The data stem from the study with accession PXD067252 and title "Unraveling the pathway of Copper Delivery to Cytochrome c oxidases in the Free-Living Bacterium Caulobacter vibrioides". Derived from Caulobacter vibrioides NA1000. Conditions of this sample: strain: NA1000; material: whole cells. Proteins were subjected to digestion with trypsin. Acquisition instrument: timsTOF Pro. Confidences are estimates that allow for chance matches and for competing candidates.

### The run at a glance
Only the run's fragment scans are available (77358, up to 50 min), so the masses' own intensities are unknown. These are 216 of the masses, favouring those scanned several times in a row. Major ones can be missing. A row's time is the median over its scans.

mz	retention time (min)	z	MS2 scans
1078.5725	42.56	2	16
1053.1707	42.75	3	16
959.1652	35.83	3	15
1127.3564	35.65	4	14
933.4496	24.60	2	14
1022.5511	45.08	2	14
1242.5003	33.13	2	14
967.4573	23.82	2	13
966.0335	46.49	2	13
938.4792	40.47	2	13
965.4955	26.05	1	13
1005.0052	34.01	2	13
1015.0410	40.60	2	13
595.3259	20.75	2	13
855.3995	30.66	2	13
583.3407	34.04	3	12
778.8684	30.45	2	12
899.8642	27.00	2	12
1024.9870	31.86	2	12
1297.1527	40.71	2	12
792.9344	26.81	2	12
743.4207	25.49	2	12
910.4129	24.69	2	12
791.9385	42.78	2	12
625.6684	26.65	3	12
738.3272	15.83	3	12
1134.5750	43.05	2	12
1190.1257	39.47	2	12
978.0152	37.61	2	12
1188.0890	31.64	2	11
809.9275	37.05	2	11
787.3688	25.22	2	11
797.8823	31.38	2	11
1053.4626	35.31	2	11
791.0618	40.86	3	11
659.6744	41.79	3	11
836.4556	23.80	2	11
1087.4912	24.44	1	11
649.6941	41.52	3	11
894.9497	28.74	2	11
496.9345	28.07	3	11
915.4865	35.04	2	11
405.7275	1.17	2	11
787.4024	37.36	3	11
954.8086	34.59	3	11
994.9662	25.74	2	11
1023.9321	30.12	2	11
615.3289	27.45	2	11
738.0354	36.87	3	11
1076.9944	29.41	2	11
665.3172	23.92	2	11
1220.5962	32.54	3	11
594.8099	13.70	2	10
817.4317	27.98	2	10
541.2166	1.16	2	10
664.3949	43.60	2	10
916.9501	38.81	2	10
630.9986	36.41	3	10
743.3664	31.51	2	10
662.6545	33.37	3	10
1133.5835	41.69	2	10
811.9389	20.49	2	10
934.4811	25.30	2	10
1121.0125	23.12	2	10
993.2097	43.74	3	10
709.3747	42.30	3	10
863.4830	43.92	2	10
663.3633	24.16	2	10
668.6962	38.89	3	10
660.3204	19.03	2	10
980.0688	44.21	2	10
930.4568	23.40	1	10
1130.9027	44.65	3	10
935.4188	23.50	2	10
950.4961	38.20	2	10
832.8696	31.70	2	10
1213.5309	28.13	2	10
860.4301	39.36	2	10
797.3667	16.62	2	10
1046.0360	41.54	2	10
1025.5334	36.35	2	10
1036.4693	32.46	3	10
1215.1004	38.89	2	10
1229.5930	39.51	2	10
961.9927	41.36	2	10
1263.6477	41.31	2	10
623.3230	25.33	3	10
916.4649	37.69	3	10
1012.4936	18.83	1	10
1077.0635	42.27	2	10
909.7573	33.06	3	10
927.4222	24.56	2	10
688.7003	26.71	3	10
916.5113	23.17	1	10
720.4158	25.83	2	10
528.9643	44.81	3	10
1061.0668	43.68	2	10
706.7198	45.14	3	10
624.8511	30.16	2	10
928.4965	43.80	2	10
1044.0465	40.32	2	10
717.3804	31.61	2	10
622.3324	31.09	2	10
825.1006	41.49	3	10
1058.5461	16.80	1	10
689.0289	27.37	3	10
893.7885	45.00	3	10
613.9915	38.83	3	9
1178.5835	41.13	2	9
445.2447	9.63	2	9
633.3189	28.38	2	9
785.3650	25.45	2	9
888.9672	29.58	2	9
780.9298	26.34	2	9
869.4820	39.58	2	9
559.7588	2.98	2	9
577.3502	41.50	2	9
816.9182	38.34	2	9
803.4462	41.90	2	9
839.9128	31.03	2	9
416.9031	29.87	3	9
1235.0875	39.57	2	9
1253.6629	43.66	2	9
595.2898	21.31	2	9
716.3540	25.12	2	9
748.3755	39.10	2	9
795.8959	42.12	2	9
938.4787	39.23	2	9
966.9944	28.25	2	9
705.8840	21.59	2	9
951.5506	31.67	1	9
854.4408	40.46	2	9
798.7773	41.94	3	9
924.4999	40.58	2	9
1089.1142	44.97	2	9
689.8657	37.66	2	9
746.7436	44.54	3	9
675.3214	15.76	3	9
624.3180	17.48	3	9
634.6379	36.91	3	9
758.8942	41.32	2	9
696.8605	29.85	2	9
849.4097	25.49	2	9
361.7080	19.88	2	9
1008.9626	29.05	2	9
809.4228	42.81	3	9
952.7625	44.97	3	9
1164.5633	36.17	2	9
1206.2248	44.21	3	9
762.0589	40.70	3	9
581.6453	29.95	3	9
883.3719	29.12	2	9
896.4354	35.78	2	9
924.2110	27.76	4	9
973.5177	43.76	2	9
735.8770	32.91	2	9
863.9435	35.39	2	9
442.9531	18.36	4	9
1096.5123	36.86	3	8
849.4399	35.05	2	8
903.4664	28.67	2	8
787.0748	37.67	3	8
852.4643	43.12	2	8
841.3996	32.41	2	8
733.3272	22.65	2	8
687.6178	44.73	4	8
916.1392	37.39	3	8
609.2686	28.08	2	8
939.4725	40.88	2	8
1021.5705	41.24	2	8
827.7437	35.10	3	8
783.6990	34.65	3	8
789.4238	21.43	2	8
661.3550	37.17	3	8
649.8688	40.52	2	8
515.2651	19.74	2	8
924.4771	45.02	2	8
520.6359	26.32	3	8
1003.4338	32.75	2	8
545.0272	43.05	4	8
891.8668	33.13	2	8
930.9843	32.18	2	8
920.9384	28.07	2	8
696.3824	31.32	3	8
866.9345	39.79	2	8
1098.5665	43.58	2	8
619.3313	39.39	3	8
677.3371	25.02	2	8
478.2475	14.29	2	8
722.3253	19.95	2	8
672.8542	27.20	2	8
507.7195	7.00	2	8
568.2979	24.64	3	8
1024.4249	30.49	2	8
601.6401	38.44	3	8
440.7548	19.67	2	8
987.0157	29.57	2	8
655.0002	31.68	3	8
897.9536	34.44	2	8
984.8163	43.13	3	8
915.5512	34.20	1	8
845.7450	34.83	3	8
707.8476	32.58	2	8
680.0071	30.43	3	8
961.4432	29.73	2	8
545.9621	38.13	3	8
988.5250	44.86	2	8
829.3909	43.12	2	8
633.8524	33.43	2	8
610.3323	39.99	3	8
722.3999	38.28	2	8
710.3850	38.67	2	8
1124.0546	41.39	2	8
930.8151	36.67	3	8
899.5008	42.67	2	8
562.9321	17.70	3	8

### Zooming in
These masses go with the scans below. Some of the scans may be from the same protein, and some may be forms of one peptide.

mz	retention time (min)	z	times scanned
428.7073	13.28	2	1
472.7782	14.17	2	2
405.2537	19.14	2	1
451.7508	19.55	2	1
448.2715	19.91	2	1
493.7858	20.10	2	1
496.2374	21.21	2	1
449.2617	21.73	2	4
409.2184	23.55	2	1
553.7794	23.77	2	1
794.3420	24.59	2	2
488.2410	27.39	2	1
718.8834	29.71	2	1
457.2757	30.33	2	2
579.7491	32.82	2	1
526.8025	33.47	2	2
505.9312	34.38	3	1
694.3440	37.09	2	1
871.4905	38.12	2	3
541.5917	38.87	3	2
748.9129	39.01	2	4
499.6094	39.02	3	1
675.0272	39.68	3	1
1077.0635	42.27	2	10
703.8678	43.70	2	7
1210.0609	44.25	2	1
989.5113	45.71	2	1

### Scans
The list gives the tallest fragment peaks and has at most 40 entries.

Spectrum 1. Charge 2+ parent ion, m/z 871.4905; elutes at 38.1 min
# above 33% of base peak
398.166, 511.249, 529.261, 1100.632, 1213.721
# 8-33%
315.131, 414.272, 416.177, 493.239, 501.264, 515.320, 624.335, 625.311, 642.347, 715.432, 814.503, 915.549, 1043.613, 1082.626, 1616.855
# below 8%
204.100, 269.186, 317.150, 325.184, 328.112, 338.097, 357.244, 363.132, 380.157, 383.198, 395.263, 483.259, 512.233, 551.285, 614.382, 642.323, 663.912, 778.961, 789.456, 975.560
Explained peaks: y3 357.244; y4 414.272; y5 515.320; y6 614.382; y7 715.432; y8 814.503; y9 915.549; y10 1043.613; y11 1100.632; y12 1213.721; y13++ 663.912; b3 315.131; b4 416.177; b5 529.261; b6 642.347; y11-H2O 1082.626; b4-H2O 398.166; b5-H2O 511.249; b5-NH3 512.233; b6-H2O 624.335; b6-NH3 625.311; a5 501.264
First choice: ADQTLIGQTVTVTGPLK
Certainty: 0.99
From: Phosphate transport system permease protein PstA (pstA, A0A0H3C480)

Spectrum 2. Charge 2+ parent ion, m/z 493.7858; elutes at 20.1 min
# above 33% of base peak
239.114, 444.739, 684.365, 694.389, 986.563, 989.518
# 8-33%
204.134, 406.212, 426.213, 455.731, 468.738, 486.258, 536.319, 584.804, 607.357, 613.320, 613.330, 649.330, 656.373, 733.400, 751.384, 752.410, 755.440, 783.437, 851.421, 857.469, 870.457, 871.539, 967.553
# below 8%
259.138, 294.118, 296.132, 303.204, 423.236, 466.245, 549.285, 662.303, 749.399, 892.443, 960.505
Explained peaks: y2 204.134; y3 303.204; y8 871.539; b5 613.330; b6 684.365; b7 783.437; y5-NH3 486.258; a6 656.373; a7 755.440; prec 986.563
First choice: DRLVEAVGK
Certainty: 0.98
From: Poly(A) polymerase/tRNA-nucleotidyltransferase (CCNA_00413, A0A0H3C6S6)

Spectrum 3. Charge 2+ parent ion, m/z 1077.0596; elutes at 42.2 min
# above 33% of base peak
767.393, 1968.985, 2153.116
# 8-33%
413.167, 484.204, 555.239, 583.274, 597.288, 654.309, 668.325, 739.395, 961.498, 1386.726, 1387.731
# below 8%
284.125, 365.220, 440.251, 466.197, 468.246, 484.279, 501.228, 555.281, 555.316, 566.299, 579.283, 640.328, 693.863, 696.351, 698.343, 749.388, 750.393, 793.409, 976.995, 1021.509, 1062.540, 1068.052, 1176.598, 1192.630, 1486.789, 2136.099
Explained peaks: y3 365.220; y7 793.409; y9 961.498; y10 1062.540; y11 1176.598; y13 1386.726; y13++ 693.863; y19 1968.985; b5 468.246; b6 597.288; b7 668.325; b8 767.393; b12 1192.630; b6-H2O 579.283; b8-H2O 749.388; a5 440.251; a7 640.328; a8 739.395; prec-H2O++ 1068.052; prec 2153.116; internal APD 284.125; internal PDAE 413.167; internal PDAEA 484.204; internal PDAEAV 583.274
First choice: IAPDAEAVPLNTPADLEAFAK
Certainty: 0.99
From: Malonyl CoA-acyl carrier protein transacylase (CCNA_01746, A0A0H3C853)

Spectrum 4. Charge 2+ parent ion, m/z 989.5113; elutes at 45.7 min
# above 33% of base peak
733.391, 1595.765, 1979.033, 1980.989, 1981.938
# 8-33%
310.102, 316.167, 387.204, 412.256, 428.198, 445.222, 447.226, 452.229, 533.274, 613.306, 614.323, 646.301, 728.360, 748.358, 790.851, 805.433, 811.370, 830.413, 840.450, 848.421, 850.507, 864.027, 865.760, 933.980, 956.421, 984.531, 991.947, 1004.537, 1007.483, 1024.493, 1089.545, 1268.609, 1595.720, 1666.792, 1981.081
Explained peaks: y5 533.274; y7 733.391; y10 1004.537; y15 1595.765
First choice: ALVVDDVFDTGLSLSEAAR
Certainty: 0.60
From: Hypoxanthine-guanine phosphoribosyltransferase (CCNA_02297, A0A0H3CA25), if the peptide is right

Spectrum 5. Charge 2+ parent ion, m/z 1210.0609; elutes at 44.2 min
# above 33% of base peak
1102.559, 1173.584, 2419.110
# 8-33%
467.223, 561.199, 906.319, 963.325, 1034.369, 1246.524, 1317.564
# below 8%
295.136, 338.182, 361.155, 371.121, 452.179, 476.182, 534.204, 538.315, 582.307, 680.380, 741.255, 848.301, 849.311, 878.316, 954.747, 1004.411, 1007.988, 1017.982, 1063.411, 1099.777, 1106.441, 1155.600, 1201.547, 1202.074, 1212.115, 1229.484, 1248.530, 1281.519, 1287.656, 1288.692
Explained peaks: y2 338.182; y3 467.223; y8 1102.559; y9 1173.584; b5 561.199; b8 906.319; b9 963.325; b10 1034.369; b12 1246.524; b13 1317.564; y9-H2O 1155.600; a8 878.316; prec-NH3++ 1201.547; prec 2419.110; internal C(cam)VT 361.155; internal DC(cam)VT 476.182
First choice: ADDC(cam)VTDEGAVIAPYYVLEYR
Certainty: 0.90
From: Phosphohydrolase, MutT/nudix family protein (CCNA_03765, A0A0H3CE93)

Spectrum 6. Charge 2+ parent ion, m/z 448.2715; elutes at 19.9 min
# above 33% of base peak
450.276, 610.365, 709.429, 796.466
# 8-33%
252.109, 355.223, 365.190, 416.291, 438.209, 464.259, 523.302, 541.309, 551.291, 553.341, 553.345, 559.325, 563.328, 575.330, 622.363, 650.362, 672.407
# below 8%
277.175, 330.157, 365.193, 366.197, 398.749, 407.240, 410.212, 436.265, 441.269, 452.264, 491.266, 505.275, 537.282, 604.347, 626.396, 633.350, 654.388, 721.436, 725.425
Explained peaks: y4 416.291; y5 553.345; y5++ 277.175; y6 610.365; y7 709.429; y7++ 355.223; y8 796.466; b6 537.282; b7 650.362; a7 622.363; internal GHG 252.109; internal GHGL 365.193; internal HGLV 407.240
First choice: VSVGHGLVK
Certainty: 0.99
From: tRNA uridine(34) hydroxylase (trhO, B8H3F9)

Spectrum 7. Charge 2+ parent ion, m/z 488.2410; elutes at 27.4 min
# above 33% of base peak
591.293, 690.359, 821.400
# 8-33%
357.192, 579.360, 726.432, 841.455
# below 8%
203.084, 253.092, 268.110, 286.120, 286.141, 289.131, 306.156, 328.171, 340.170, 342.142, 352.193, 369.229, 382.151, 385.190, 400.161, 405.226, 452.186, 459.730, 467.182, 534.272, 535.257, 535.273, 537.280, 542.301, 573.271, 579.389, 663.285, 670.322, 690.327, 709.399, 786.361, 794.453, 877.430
Explained peaks: y2 306.156; y3 405.226; y4 534.272; y5 591.293; y6 690.359; y7 821.400; y8++ 459.730; b3 286.120; b4 385.190; b7 670.322; y2-NH3 289.131; b3-H2O 268.110; a4 357.192; internal VGE 286.141; internal PMV 328.171
First choice: GPMVGEVMR
Certainty: 0.99
From: Poly(A) polymerase/tRNA-nucleotidyltransferase (CCNA_00413, A0A0H3C6S6)

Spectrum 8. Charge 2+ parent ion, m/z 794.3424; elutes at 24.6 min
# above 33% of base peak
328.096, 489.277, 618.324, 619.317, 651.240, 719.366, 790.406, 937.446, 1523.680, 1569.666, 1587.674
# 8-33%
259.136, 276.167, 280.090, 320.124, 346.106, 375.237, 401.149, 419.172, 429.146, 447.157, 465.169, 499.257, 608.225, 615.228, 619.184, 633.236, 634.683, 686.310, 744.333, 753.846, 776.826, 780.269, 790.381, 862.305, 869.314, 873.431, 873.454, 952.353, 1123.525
Explained peaks: y2 276.167; y3 375.237; y5 489.277; y6 618.324; y7 719.366; y8 790.406; y9 937.446; y10 1123.525; y12++ 686.310; b4 465.169; b5 651.240; b7 869.314; y2-NH3 259.136; b3-H2O 346.106; b4-H2O 447.157; b5-H2O 633.236; b6-H2O 780.269; b8-H2O 952.353; prec 1587.674
First choice: ESM(ox)TWM(ox)ATEGGVTR
Certainty: 0.99
From: Malonyl CoA-acyl carrier protein transacylase (CCNA_01746, A0A0H3C853)

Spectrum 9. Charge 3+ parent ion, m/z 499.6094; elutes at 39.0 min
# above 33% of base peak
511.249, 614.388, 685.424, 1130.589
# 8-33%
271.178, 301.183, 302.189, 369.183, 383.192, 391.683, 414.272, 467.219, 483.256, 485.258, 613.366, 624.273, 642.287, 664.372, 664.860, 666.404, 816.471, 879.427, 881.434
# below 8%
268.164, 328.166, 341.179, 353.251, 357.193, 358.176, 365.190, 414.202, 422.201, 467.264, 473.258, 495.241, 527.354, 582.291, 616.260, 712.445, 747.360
Explained peaks: y4 414.272; y5 527.354; y6 614.388; y7 685.424; y8 816.471; y12 1130.589; b3 268.164; internal PVGE 383.192; internal PVGEGA 511.249
First choice: AVPVGEGAMASLIGPK
Certainty: 0.99
From: Malonyl CoA-acyl carrier protein transacylase (CCNA_01746, A0A0H3C853)

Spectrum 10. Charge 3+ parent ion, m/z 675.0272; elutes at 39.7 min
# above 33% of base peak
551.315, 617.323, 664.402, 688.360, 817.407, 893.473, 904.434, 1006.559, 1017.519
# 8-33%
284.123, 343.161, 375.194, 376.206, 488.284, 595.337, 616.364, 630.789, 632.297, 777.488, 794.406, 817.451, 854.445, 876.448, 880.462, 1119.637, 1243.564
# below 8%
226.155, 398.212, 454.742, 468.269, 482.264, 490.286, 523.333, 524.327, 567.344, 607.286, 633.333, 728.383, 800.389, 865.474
Explained peaks: y3 375.194; y4 488.284; y5 617.323; y6 688.360; y7 817.407; y8 904.434; y9 1017.519; y13++ 728.383; b3 343.161; b7 794.406; b8 893.473; b9 1006.559; b10 1119.637; y7-NH3 800.389; b8-NH3 876.448; b10-H2O++ 551.315; b11-NH3++ 595.337; a8 865.474; internal PK 226.155; internal PKPEVL 664.402
First choice: NDLPKPEVLISEAEIAER
Certainty: 0.99
From: Hypoxanthine-guanine phosphoribosyltransferase (CCNA_02297, A0A0H3CA25)

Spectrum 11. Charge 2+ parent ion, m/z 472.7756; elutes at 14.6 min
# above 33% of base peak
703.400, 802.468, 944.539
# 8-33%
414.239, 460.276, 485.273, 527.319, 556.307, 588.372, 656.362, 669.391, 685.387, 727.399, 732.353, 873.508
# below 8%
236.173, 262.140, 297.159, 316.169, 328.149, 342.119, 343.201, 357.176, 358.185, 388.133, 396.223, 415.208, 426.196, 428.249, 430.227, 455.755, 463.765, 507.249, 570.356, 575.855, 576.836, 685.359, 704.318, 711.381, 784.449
Explained peaks: y4 460.276; y5 588.372; y6 703.400; y7 802.468; y8 873.508; b4 357.176; b5 485.273; b6 556.307; b7 669.391; y5-H2O 570.356; y6-H2O 685.387; y6-H2O++ 343.201; y8-H2O++ 428.249; prec-H2O++ 463.765; prec 944.539
First choice: AAVDKAIEK
Certainty: 0.90
Also possible: AAVDKLAEK (0.05)
From: Malonyl CoA-acyl carrier protein transacylase (CCNA_01746, A0A0H3C853)

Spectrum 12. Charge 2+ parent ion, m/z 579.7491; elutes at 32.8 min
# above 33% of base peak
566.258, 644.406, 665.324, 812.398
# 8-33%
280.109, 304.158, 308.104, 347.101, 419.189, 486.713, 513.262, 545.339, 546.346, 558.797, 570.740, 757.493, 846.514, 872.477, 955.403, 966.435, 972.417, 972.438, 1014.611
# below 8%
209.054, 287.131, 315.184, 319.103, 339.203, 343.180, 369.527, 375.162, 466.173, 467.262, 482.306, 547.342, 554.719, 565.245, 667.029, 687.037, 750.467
Explained peaks: y2 304.158; y3 419.189; y4 566.258; y5 665.324; y6 812.398; y7 972.417; y7++ 486.713; b3 347.101; y2-NH3 287.131; y7-NH3 955.403; a3 319.103; prec-H2O++ 570.740; internal C(cam)F-CO 280.109; internal C(cam)F 308.104
First choice: GEC(cam)FVFDER
Certainty: 0.99
From: tRNA uridine(34) hydroxylase (trhO, B8H3F9)
Likely interfering peptide: AAGAEIVTVAVR, charge 2, m/z 578.84; its peaks: b6 513.262; y5 545.339; y6 644.406; y7 757.493

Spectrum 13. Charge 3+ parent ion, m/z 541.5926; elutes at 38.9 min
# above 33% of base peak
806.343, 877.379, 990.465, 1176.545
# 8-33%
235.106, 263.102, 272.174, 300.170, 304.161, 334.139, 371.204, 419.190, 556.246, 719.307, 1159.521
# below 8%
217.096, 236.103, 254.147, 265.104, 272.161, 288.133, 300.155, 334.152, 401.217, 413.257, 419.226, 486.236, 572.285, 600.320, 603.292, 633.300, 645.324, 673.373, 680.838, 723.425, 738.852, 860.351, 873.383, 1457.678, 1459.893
Explained peaks: y2 304.161; y3 419.190; y4 556.246; y5 719.307; y6 806.343; y7 877.379; y8 990.465; y9 1176.545; y10++ 645.324; y11++ 680.838; b2 263.102; b3 334.139; b5 633.300; y7-NH3 860.351; y9-NH3 1159.521; y12-H2O 1457.678; a2 235.106; internal LAS 272.161; internal LW-CO 272.174; internal DAL 300.155; internal LW 300.170; internal LWL 413.257; internal DALW 486.236
First choice: FDALWLASYHDER
Certainty: 0.99
From: Hypoxanthine-guanine phosphoribosyltransferase (CCNA_02297, A0A0H3CA25)

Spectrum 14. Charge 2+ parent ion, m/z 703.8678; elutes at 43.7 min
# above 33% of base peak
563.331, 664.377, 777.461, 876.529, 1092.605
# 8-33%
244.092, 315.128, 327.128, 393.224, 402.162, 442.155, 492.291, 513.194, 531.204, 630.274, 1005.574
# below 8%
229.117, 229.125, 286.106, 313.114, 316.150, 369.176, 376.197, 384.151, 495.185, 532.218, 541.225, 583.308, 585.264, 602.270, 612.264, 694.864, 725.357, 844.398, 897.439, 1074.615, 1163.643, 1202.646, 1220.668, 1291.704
Explained peaks: y3 393.224; y4 492.291; y5 563.331; y6 664.377; y7 777.461; y8 876.529; y9 1005.574; y10 1092.605; y11 1163.643; y12 1220.668; y13 1291.704; b3 244.092; b4 315.128; b5 402.162; b6 531.204; b7 630.274; b9 844.398; y3-NH3 376.197; y12-H2O 1202.646; b5-H2O 384.151; b6-H2O 513.194; b7-H2O 612.264; b10-H2O 897.439; prec-H2O++ 694.864; internal EV 229.117; internal SEV 316.150
First choice: DAGASEVLTAVFAR
Certainty: 0.99
From: Hypoxanthine-guanine phosphoribosyltransferase (CCNA_02297, A0A0H3CA25)

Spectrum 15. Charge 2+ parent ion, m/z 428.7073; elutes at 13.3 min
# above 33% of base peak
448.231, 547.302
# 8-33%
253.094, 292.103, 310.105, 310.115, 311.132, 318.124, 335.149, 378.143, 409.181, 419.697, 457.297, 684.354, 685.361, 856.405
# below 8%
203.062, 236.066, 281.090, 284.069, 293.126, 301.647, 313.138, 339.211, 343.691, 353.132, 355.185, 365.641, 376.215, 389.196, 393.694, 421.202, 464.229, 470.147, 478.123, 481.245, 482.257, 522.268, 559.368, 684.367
Explained peaks: y2 335.149; y3 448.231; y4 547.302; y5 684.367; b3 310.115; b4 409.181; b5 522.268; y2-NH3 318.124; b3-H2O 292.103; prec-H2O++ 419.697; prec 856.405; internal DH 253.094
First choice: GDHVLC(cam)R
Certainty: 0.99
From: tRNA uridine(34) hydroxylase (trhO, B8H3F9)

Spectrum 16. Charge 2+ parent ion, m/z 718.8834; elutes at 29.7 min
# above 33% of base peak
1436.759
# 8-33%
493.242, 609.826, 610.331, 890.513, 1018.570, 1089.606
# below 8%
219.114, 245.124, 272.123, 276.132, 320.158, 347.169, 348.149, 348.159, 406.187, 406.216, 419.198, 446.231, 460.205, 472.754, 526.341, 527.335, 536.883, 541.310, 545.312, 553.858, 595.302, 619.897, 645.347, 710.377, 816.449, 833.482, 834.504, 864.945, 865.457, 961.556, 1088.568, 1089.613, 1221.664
Explained peaks: y4 406.216; y5 493.242; y8 833.482; y9 890.513; y10 961.556; y11 1018.570; y12 1089.606; y12++ 545.312; y13++ 609.826; y14++ 645.347; b2 219.114; b3 348.159; b4 419.198; b12 1088.568; y8-NH3 816.449; a3 320.158; prec-NH3++ 710.377; prec 1436.759; internal AEA 272.123
First choice: FAEAGAGKVLSGMAK
Certainty: 0.99
From: Malonyl CoA-acyl carrier protein transacylase (CCNA_01746, A0A0H3C853)

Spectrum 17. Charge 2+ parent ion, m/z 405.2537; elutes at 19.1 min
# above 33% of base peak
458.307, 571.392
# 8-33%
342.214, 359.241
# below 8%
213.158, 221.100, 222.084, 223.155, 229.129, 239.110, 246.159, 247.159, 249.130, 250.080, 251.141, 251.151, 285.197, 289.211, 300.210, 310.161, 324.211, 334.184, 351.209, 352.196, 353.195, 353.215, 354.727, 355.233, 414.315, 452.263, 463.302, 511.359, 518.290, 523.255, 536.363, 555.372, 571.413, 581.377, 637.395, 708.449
Explained peaks: y2 246.159; y3 359.241; y4 458.307; y5 571.392; y6 708.449; y6++ 354.727; b2 239.110; b3 352.196; y2-NH3 229.129; y3-NH3 342.214; b2-H2O 221.100; b3-H2O 334.184; internal IV 213.158; internal HI-CO 223.155; internal HI 251.151; internal HIVL 463.302
First choice: THIVLAR
Certainty: 0.99
From: Phosphohydrolase, MutT/nudix family protein (CCNA_03765, A0A0H3CE93)

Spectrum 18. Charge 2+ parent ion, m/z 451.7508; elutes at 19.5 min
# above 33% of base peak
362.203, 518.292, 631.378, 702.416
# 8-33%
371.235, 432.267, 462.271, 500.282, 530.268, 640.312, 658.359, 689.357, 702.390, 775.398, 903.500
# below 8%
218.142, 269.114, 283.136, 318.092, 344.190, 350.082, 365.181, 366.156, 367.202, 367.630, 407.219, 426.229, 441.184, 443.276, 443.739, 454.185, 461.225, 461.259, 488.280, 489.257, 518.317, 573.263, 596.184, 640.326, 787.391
Explained peaks: y4 362.203; y6 518.292; y7 631.378; y8 702.416; y4-H2O 344.190; y6-H2O 500.282; b4-H2O 367.202
First choice: EAALGVGASK
Certainty: 0.90
From: Phosphate transport system permease protein PstA (pstA, A0A0H3C480)

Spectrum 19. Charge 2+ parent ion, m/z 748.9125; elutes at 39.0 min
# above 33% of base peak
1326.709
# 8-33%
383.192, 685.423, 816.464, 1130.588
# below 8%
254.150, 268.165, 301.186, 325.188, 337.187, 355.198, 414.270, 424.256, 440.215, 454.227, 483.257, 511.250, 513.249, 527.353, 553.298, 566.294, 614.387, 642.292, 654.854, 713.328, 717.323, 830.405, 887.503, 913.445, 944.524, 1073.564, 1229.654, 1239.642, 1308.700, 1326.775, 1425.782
The same neutral mass as scan 9, in a different charge state and at about the same time. Shared peaks include that scan's b3, y4, y5, y6, y7, y8 and y12.
Explained peaks: y3 301.186; y4 414.270; y5 527.353; y6 614.387; y7 685.423; y8 816.464; y9 887.503; y10 944.524; y11 1073.564; y12 1130.588; y13 1229.654; y14 1326.709; y15 1425.782; b3 268.165; b5 424.256; b6 553.298; y14-H2O 1308.700; y14-H2O++ 654.854; internal PVG 254.150; internal PVGE 383.192; internal PVGEG 440.215; internal PVGEGA 511.250
First choice: AVPVGEGAMASLIGPK
Certainty: 0.99
From: Malonyl CoA-acyl carrier protein transacylase (CCNA_01746, A0A0H3C853)

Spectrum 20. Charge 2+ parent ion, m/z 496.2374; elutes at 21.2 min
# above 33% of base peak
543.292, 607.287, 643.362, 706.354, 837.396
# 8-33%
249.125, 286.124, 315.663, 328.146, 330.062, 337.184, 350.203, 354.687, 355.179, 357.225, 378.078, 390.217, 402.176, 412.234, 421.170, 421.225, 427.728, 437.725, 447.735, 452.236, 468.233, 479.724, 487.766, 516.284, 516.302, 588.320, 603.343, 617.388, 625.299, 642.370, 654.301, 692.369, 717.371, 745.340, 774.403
Against scan 7, the neutral mass is about 15.99 Da heavier. Recurring here: that scan's b3. Shifted by that mass: that scan's y3 to 421.225, y5 to 607.287, y6 to 706.354, y7 to 837.396.
Explained peaks: y3 421.225; y5 607.287; y6 706.354; y7 837.396; b3 286.124; y3-CH4SO 357.225; y5-CH4SO 543.292
First choice: GPMVGEVM(ox)R
Certainty: 0.99
From: Poly(A) polymerase/tRNA-nucleotidyltransferase (CCNA_00413, A0A0H3C6S6)

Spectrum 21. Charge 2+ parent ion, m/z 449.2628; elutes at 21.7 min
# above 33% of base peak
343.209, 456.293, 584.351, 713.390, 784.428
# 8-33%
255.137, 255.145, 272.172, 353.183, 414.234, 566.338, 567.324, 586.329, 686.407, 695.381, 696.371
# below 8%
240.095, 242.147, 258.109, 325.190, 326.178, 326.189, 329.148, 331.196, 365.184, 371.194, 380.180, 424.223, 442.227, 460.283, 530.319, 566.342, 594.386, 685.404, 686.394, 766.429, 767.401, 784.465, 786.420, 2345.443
Explained peaks: y2 272.172; y3 343.209; y4 456.293; y5 584.351; y6 713.390; y7 784.428; b4 442.227; y2-NH3 255.145; y3-NH3 326.178; y5-NH3 567.324; y6-H2O 695.381; y6-NH3 696.371; y7-H2O 766.429; y7-NH3 767.401; b4-H2O 424.223; a4 414.234; internal QI 242.147; internal EQ 258.109; internal AEQ 329.148; internal EQI-H2O 353.183; internal EQI 371.194
First choice: LAEQIAPR
Certainty: 0.99
From: Hypoxanthine-guanine phosphoribosyltransferase (CCNA_02297, A0A0H3CA25)

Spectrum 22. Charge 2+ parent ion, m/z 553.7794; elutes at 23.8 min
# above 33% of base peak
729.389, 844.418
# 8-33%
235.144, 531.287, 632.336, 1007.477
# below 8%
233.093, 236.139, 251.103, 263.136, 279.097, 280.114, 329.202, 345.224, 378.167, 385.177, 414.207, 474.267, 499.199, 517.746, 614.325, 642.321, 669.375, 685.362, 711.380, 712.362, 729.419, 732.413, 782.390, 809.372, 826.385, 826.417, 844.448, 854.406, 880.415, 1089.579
Explained peaks: y3 345.224; y4 474.267; y5 531.287; y6 632.336; y7 729.389; y8 844.418; y9 1007.477; b2 263.136; b3 378.167; y6-H2O 614.325; y7-H2O 711.380; y7-NH3 712.362; a2 235.144; internal YD-CO 251.103; internal YD 279.097
First choice: VYDPTGEGIR
Certainty: 0.99
From: Poly(A) polymerase/tRNA-nucleotidyltransferase (CCNA_00413, A0A0H3C6S6)

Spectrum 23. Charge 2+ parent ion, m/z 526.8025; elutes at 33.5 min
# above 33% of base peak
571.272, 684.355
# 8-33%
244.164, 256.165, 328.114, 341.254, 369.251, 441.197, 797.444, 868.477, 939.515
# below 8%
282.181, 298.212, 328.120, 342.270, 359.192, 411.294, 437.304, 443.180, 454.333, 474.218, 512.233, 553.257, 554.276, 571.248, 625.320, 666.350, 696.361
Explained peaks: y2 244.164; y3 359.192; y4 474.218; y5 571.272; y6 684.355; y7 797.444; y8 868.477; y9 939.515; b3 256.165; b4 369.251; y5-H2O 553.257; y6-H2O 666.350; a4 341.254; internal ALI 298.212; internal PDD 328.114; internal IPDD 441.197
First choice: LAALIPDDPK
Certainty: 0.99
From: Poly(A) polymerase/tRNA-nucleotidyltransferase (CCNA_00413, A0A0H3C6S6)

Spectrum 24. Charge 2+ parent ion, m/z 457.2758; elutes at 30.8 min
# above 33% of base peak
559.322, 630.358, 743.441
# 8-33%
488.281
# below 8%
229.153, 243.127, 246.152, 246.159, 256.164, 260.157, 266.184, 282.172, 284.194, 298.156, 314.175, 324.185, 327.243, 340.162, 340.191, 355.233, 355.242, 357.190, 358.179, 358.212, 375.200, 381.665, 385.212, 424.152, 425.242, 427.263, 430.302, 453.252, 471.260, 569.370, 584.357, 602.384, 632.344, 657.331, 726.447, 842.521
Explained peaks: y2 246.159; y3 375.200; y4 488.281; y5 559.322; y6 630.358; y7 743.441; y8 842.521; b3 284.194; b4 355.233; y3-H2O 357.190; y3-NH3 358.179; y4-NH3 471.260; b3-H2O 266.184; internal IAA 256.164
First choice: AVIAALEAR
Certainty: 0.99
From: Poly(A) polymerase/tRNA-nucleotidyltransferase (CCNA_00413, A0A0H3C6S6)

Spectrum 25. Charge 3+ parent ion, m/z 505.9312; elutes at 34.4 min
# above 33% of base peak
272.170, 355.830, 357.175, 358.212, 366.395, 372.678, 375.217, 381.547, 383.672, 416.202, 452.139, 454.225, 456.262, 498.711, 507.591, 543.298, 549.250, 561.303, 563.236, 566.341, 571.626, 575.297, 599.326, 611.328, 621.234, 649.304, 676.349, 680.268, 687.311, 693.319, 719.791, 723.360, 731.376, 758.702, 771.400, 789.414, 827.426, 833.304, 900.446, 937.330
Explained peaks: y3 375.217; y4 561.303; y6 789.414; b5 599.326; y4-H2O 543.298; y6-H2O 771.400; y7-NH3 900.446; b4-NH3 454.225
First choice: KLDNQQLDWLDK
Certainty: 0.90
From: Phosphate transport system permease protein PstA (pstA, A0A0H3C480)

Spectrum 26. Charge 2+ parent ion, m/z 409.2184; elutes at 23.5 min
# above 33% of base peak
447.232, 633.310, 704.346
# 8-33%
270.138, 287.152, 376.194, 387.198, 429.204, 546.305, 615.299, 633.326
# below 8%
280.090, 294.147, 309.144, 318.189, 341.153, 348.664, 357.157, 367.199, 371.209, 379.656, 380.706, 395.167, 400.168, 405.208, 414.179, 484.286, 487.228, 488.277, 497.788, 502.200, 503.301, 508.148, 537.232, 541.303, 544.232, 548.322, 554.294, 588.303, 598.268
Explained peaks: y4 376.194; y5 447.232; y6 633.310; y7 704.346; b3 371.209; y6-H2O 615.299
First choice: LAWAGSGR
Certainty: 0.99
From: Poly(A) polymerase/tRNA-nucleotidyltransferase (CCNA_00413, A0A0H3C6S6)

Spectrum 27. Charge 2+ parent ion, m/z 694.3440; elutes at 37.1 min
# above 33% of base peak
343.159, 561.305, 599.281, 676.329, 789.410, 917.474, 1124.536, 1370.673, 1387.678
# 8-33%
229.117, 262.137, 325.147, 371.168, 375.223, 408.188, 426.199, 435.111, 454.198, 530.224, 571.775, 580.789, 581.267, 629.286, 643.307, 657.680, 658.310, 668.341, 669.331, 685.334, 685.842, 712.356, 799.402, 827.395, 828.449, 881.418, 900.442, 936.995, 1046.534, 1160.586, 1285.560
Relative to scan 25, the neutral mass is about 128.10 Da lighter. Recurring here: that scan's y3, y4 and y6.
Explained peaks: y2 262.137; y3 375.223; y4 561.305; y5 676.329; y6 789.410; y7 917.474; b2 229.117; b3 343.159; b5 599.281; b6 712.356; b7 827.395; y5-H2O 658.310; y7-NH3 900.442; y9-NH3++ 571.775; y10-NH3++ 629.286; b3-H2O 325.147; b4-NH3 454.198; b5-H2O 581.267; prec-H2O++ 685.334; prec-NH3++ 685.842; prec 1387.678; internal NQQ 371.168; internal DWLD 530.224
First choice: LDNQQLDWLDK
Certainty: 0.99
From: Phosphate transport system permease protein PstA (pstA, A0A0H3C480)

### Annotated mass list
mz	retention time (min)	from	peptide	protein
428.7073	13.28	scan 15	GDHVLC(cam)R	trhO
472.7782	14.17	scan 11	AAVDKAIEK	Malonyl CoA-acyl carrier protein transacylase (A0A0H3C853)
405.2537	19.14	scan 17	THIVLAR	Phosphohydrolase, MutT/nudix family protein (A0A0H3CE93)
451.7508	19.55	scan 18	EAALGVGASK	pstA
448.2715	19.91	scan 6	VSVGHGLVK	trhO
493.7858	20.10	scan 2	DRLVEAVGK	Poly(A) polymerase/tRNA-nucleotidyltransferase (A0A0H3C6S6)
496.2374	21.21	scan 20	GPMVGEVM(ox)R	Poly(A) polymerase/tRNA-nucleotidyltransferase (A0A0H3C6S6)
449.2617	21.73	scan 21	LAEQIAPR	Hypoxanthine-guanine phosphoribosyltransferase (A0A0H3CA25)
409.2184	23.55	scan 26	LAWAGSGR	Poly(A) polymerase/tRNA-nucleotidyltransferase (A0A0H3C6S6)
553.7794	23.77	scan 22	VYDPTGEGIR	Poly(A) polymerase/tRNA-nucleotidyltransferase (A0A0H3C6S6)
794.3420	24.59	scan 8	ESM(ox)TWM(ox)ATEGGVTR	Malonyl CoA-acyl carrier protein transacylase (A0A0H3C853)
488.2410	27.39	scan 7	GPMVGEVMR	Poly(A) polymerase/tRNA-nucleotidyltransferase (A0A0H3C6S6)
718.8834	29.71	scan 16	FAEAGAGKVLSGMAK	Malonyl CoA-acyl carrier protein transacylase (A0A0H3C853)
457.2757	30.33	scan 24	AVIAALEAR	Poly(A) polymerase/tRNA-nucleotidyltransferase (A0A0H3C6S6)
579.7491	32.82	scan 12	GEC(cam)FVFDER	trhO
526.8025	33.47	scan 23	LAALIPDDPK	Poly(A) polymerase/tRNA-nucleotidyltransferase (A0A0H3C6S6)
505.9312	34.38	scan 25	KLDNQQLDWLDK	pstA
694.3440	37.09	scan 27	LDNQQLDWLDK	pstA
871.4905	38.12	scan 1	ADQTLIGQTVTVTGPLK	pstA
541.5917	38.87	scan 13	FDALWLASYHDER	Hypoxanthine-guanine phosphoribosyltransferase (A0A0H3CA25)
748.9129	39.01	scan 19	AVPVGEGAMASLIGPK	Malonyl CoA-acyl carrier protein transacylase (A0A0H3C853)
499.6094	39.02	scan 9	AVPVGEGAMASLIGPK	Malonyl CoA-acyl carrier protein transacylase (A0A0H3C853)
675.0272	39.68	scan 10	NDLPKPEVLISEAEIAER	Hypoxanthine-guanine phosphoribosyltransferase (A0A0H3CA25)
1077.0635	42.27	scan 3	IAPDAEAVPLNTPADLEAFAK	Malonyl CoA-acyl carrier protein transacylase (A0A0H3C853)
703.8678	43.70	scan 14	DAGASEVLTAVFAR	Hypoxanthine-guanine phosphoribosyltransferase (A0A0H3CA25)
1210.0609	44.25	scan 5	ADDC(cam)VTDEGAVIAPYYVLEYR	Phosphohydrolase, MutT/nudix family protein (A0A0H3CE93)
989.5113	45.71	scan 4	ALVVDDVFDTGLSLSEAAR (uncertain)	Hypoxanthine-guanine phosphoribosyltransferase (A0A0H3CA25), if the peptide is right

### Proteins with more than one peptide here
- Scans 1, 18, 25 and 27: 4 peptides of Phosphate transport system permease protein PstA (pstA, A0A0H3C480). These scans cover residues 132-148, 169-180 and 317-326 of its 431 residues.
- Scans 2, 7, 20, 22, 23, 24 and 26: 6 peptides of Poly(A) polymerase/tRNA-nucleotidyltransferase (CCNA_00413, A0A0H3C6S6). These scans cover residues 19-27, 139-148, 269-278, 295-303, 334-341 and 378-386 of its 417 residues.
- Scans 3, 8, 9, 11, 16 and 19: 5 peptides of Malonyl CoA-acyl carrier protein transacylase (CCNA_01746, A0A0H3C853). These scans cover residues 126-141, 178-186, 262-290 and 292-312 of its 314 residues.
- Scans 5 and 17: 2 peptides of Phosphohydrolase, MutT/nudix family protein (CCNA_03765, A0A0H3CE93). These scans cover residues 24-44 and 122-128 of its 187 residues.
- Scans 6, 12 and 15: 3 peptides of tRNA uridine(34) hydroxylase (trhO, B8H3F9). These scans cover residues 227-251 of its 315 residues.
- Scans 10, 13, 14 and 21: 4 peptides of Hypoxanthine-guanine phosphoribosyltransferase (CCNA_02297, A0A0H3CA25). These scans cover residues 19-36, 40-47, 81-93 and 136-149 of its 193 residues. Scan 4 may belong here too.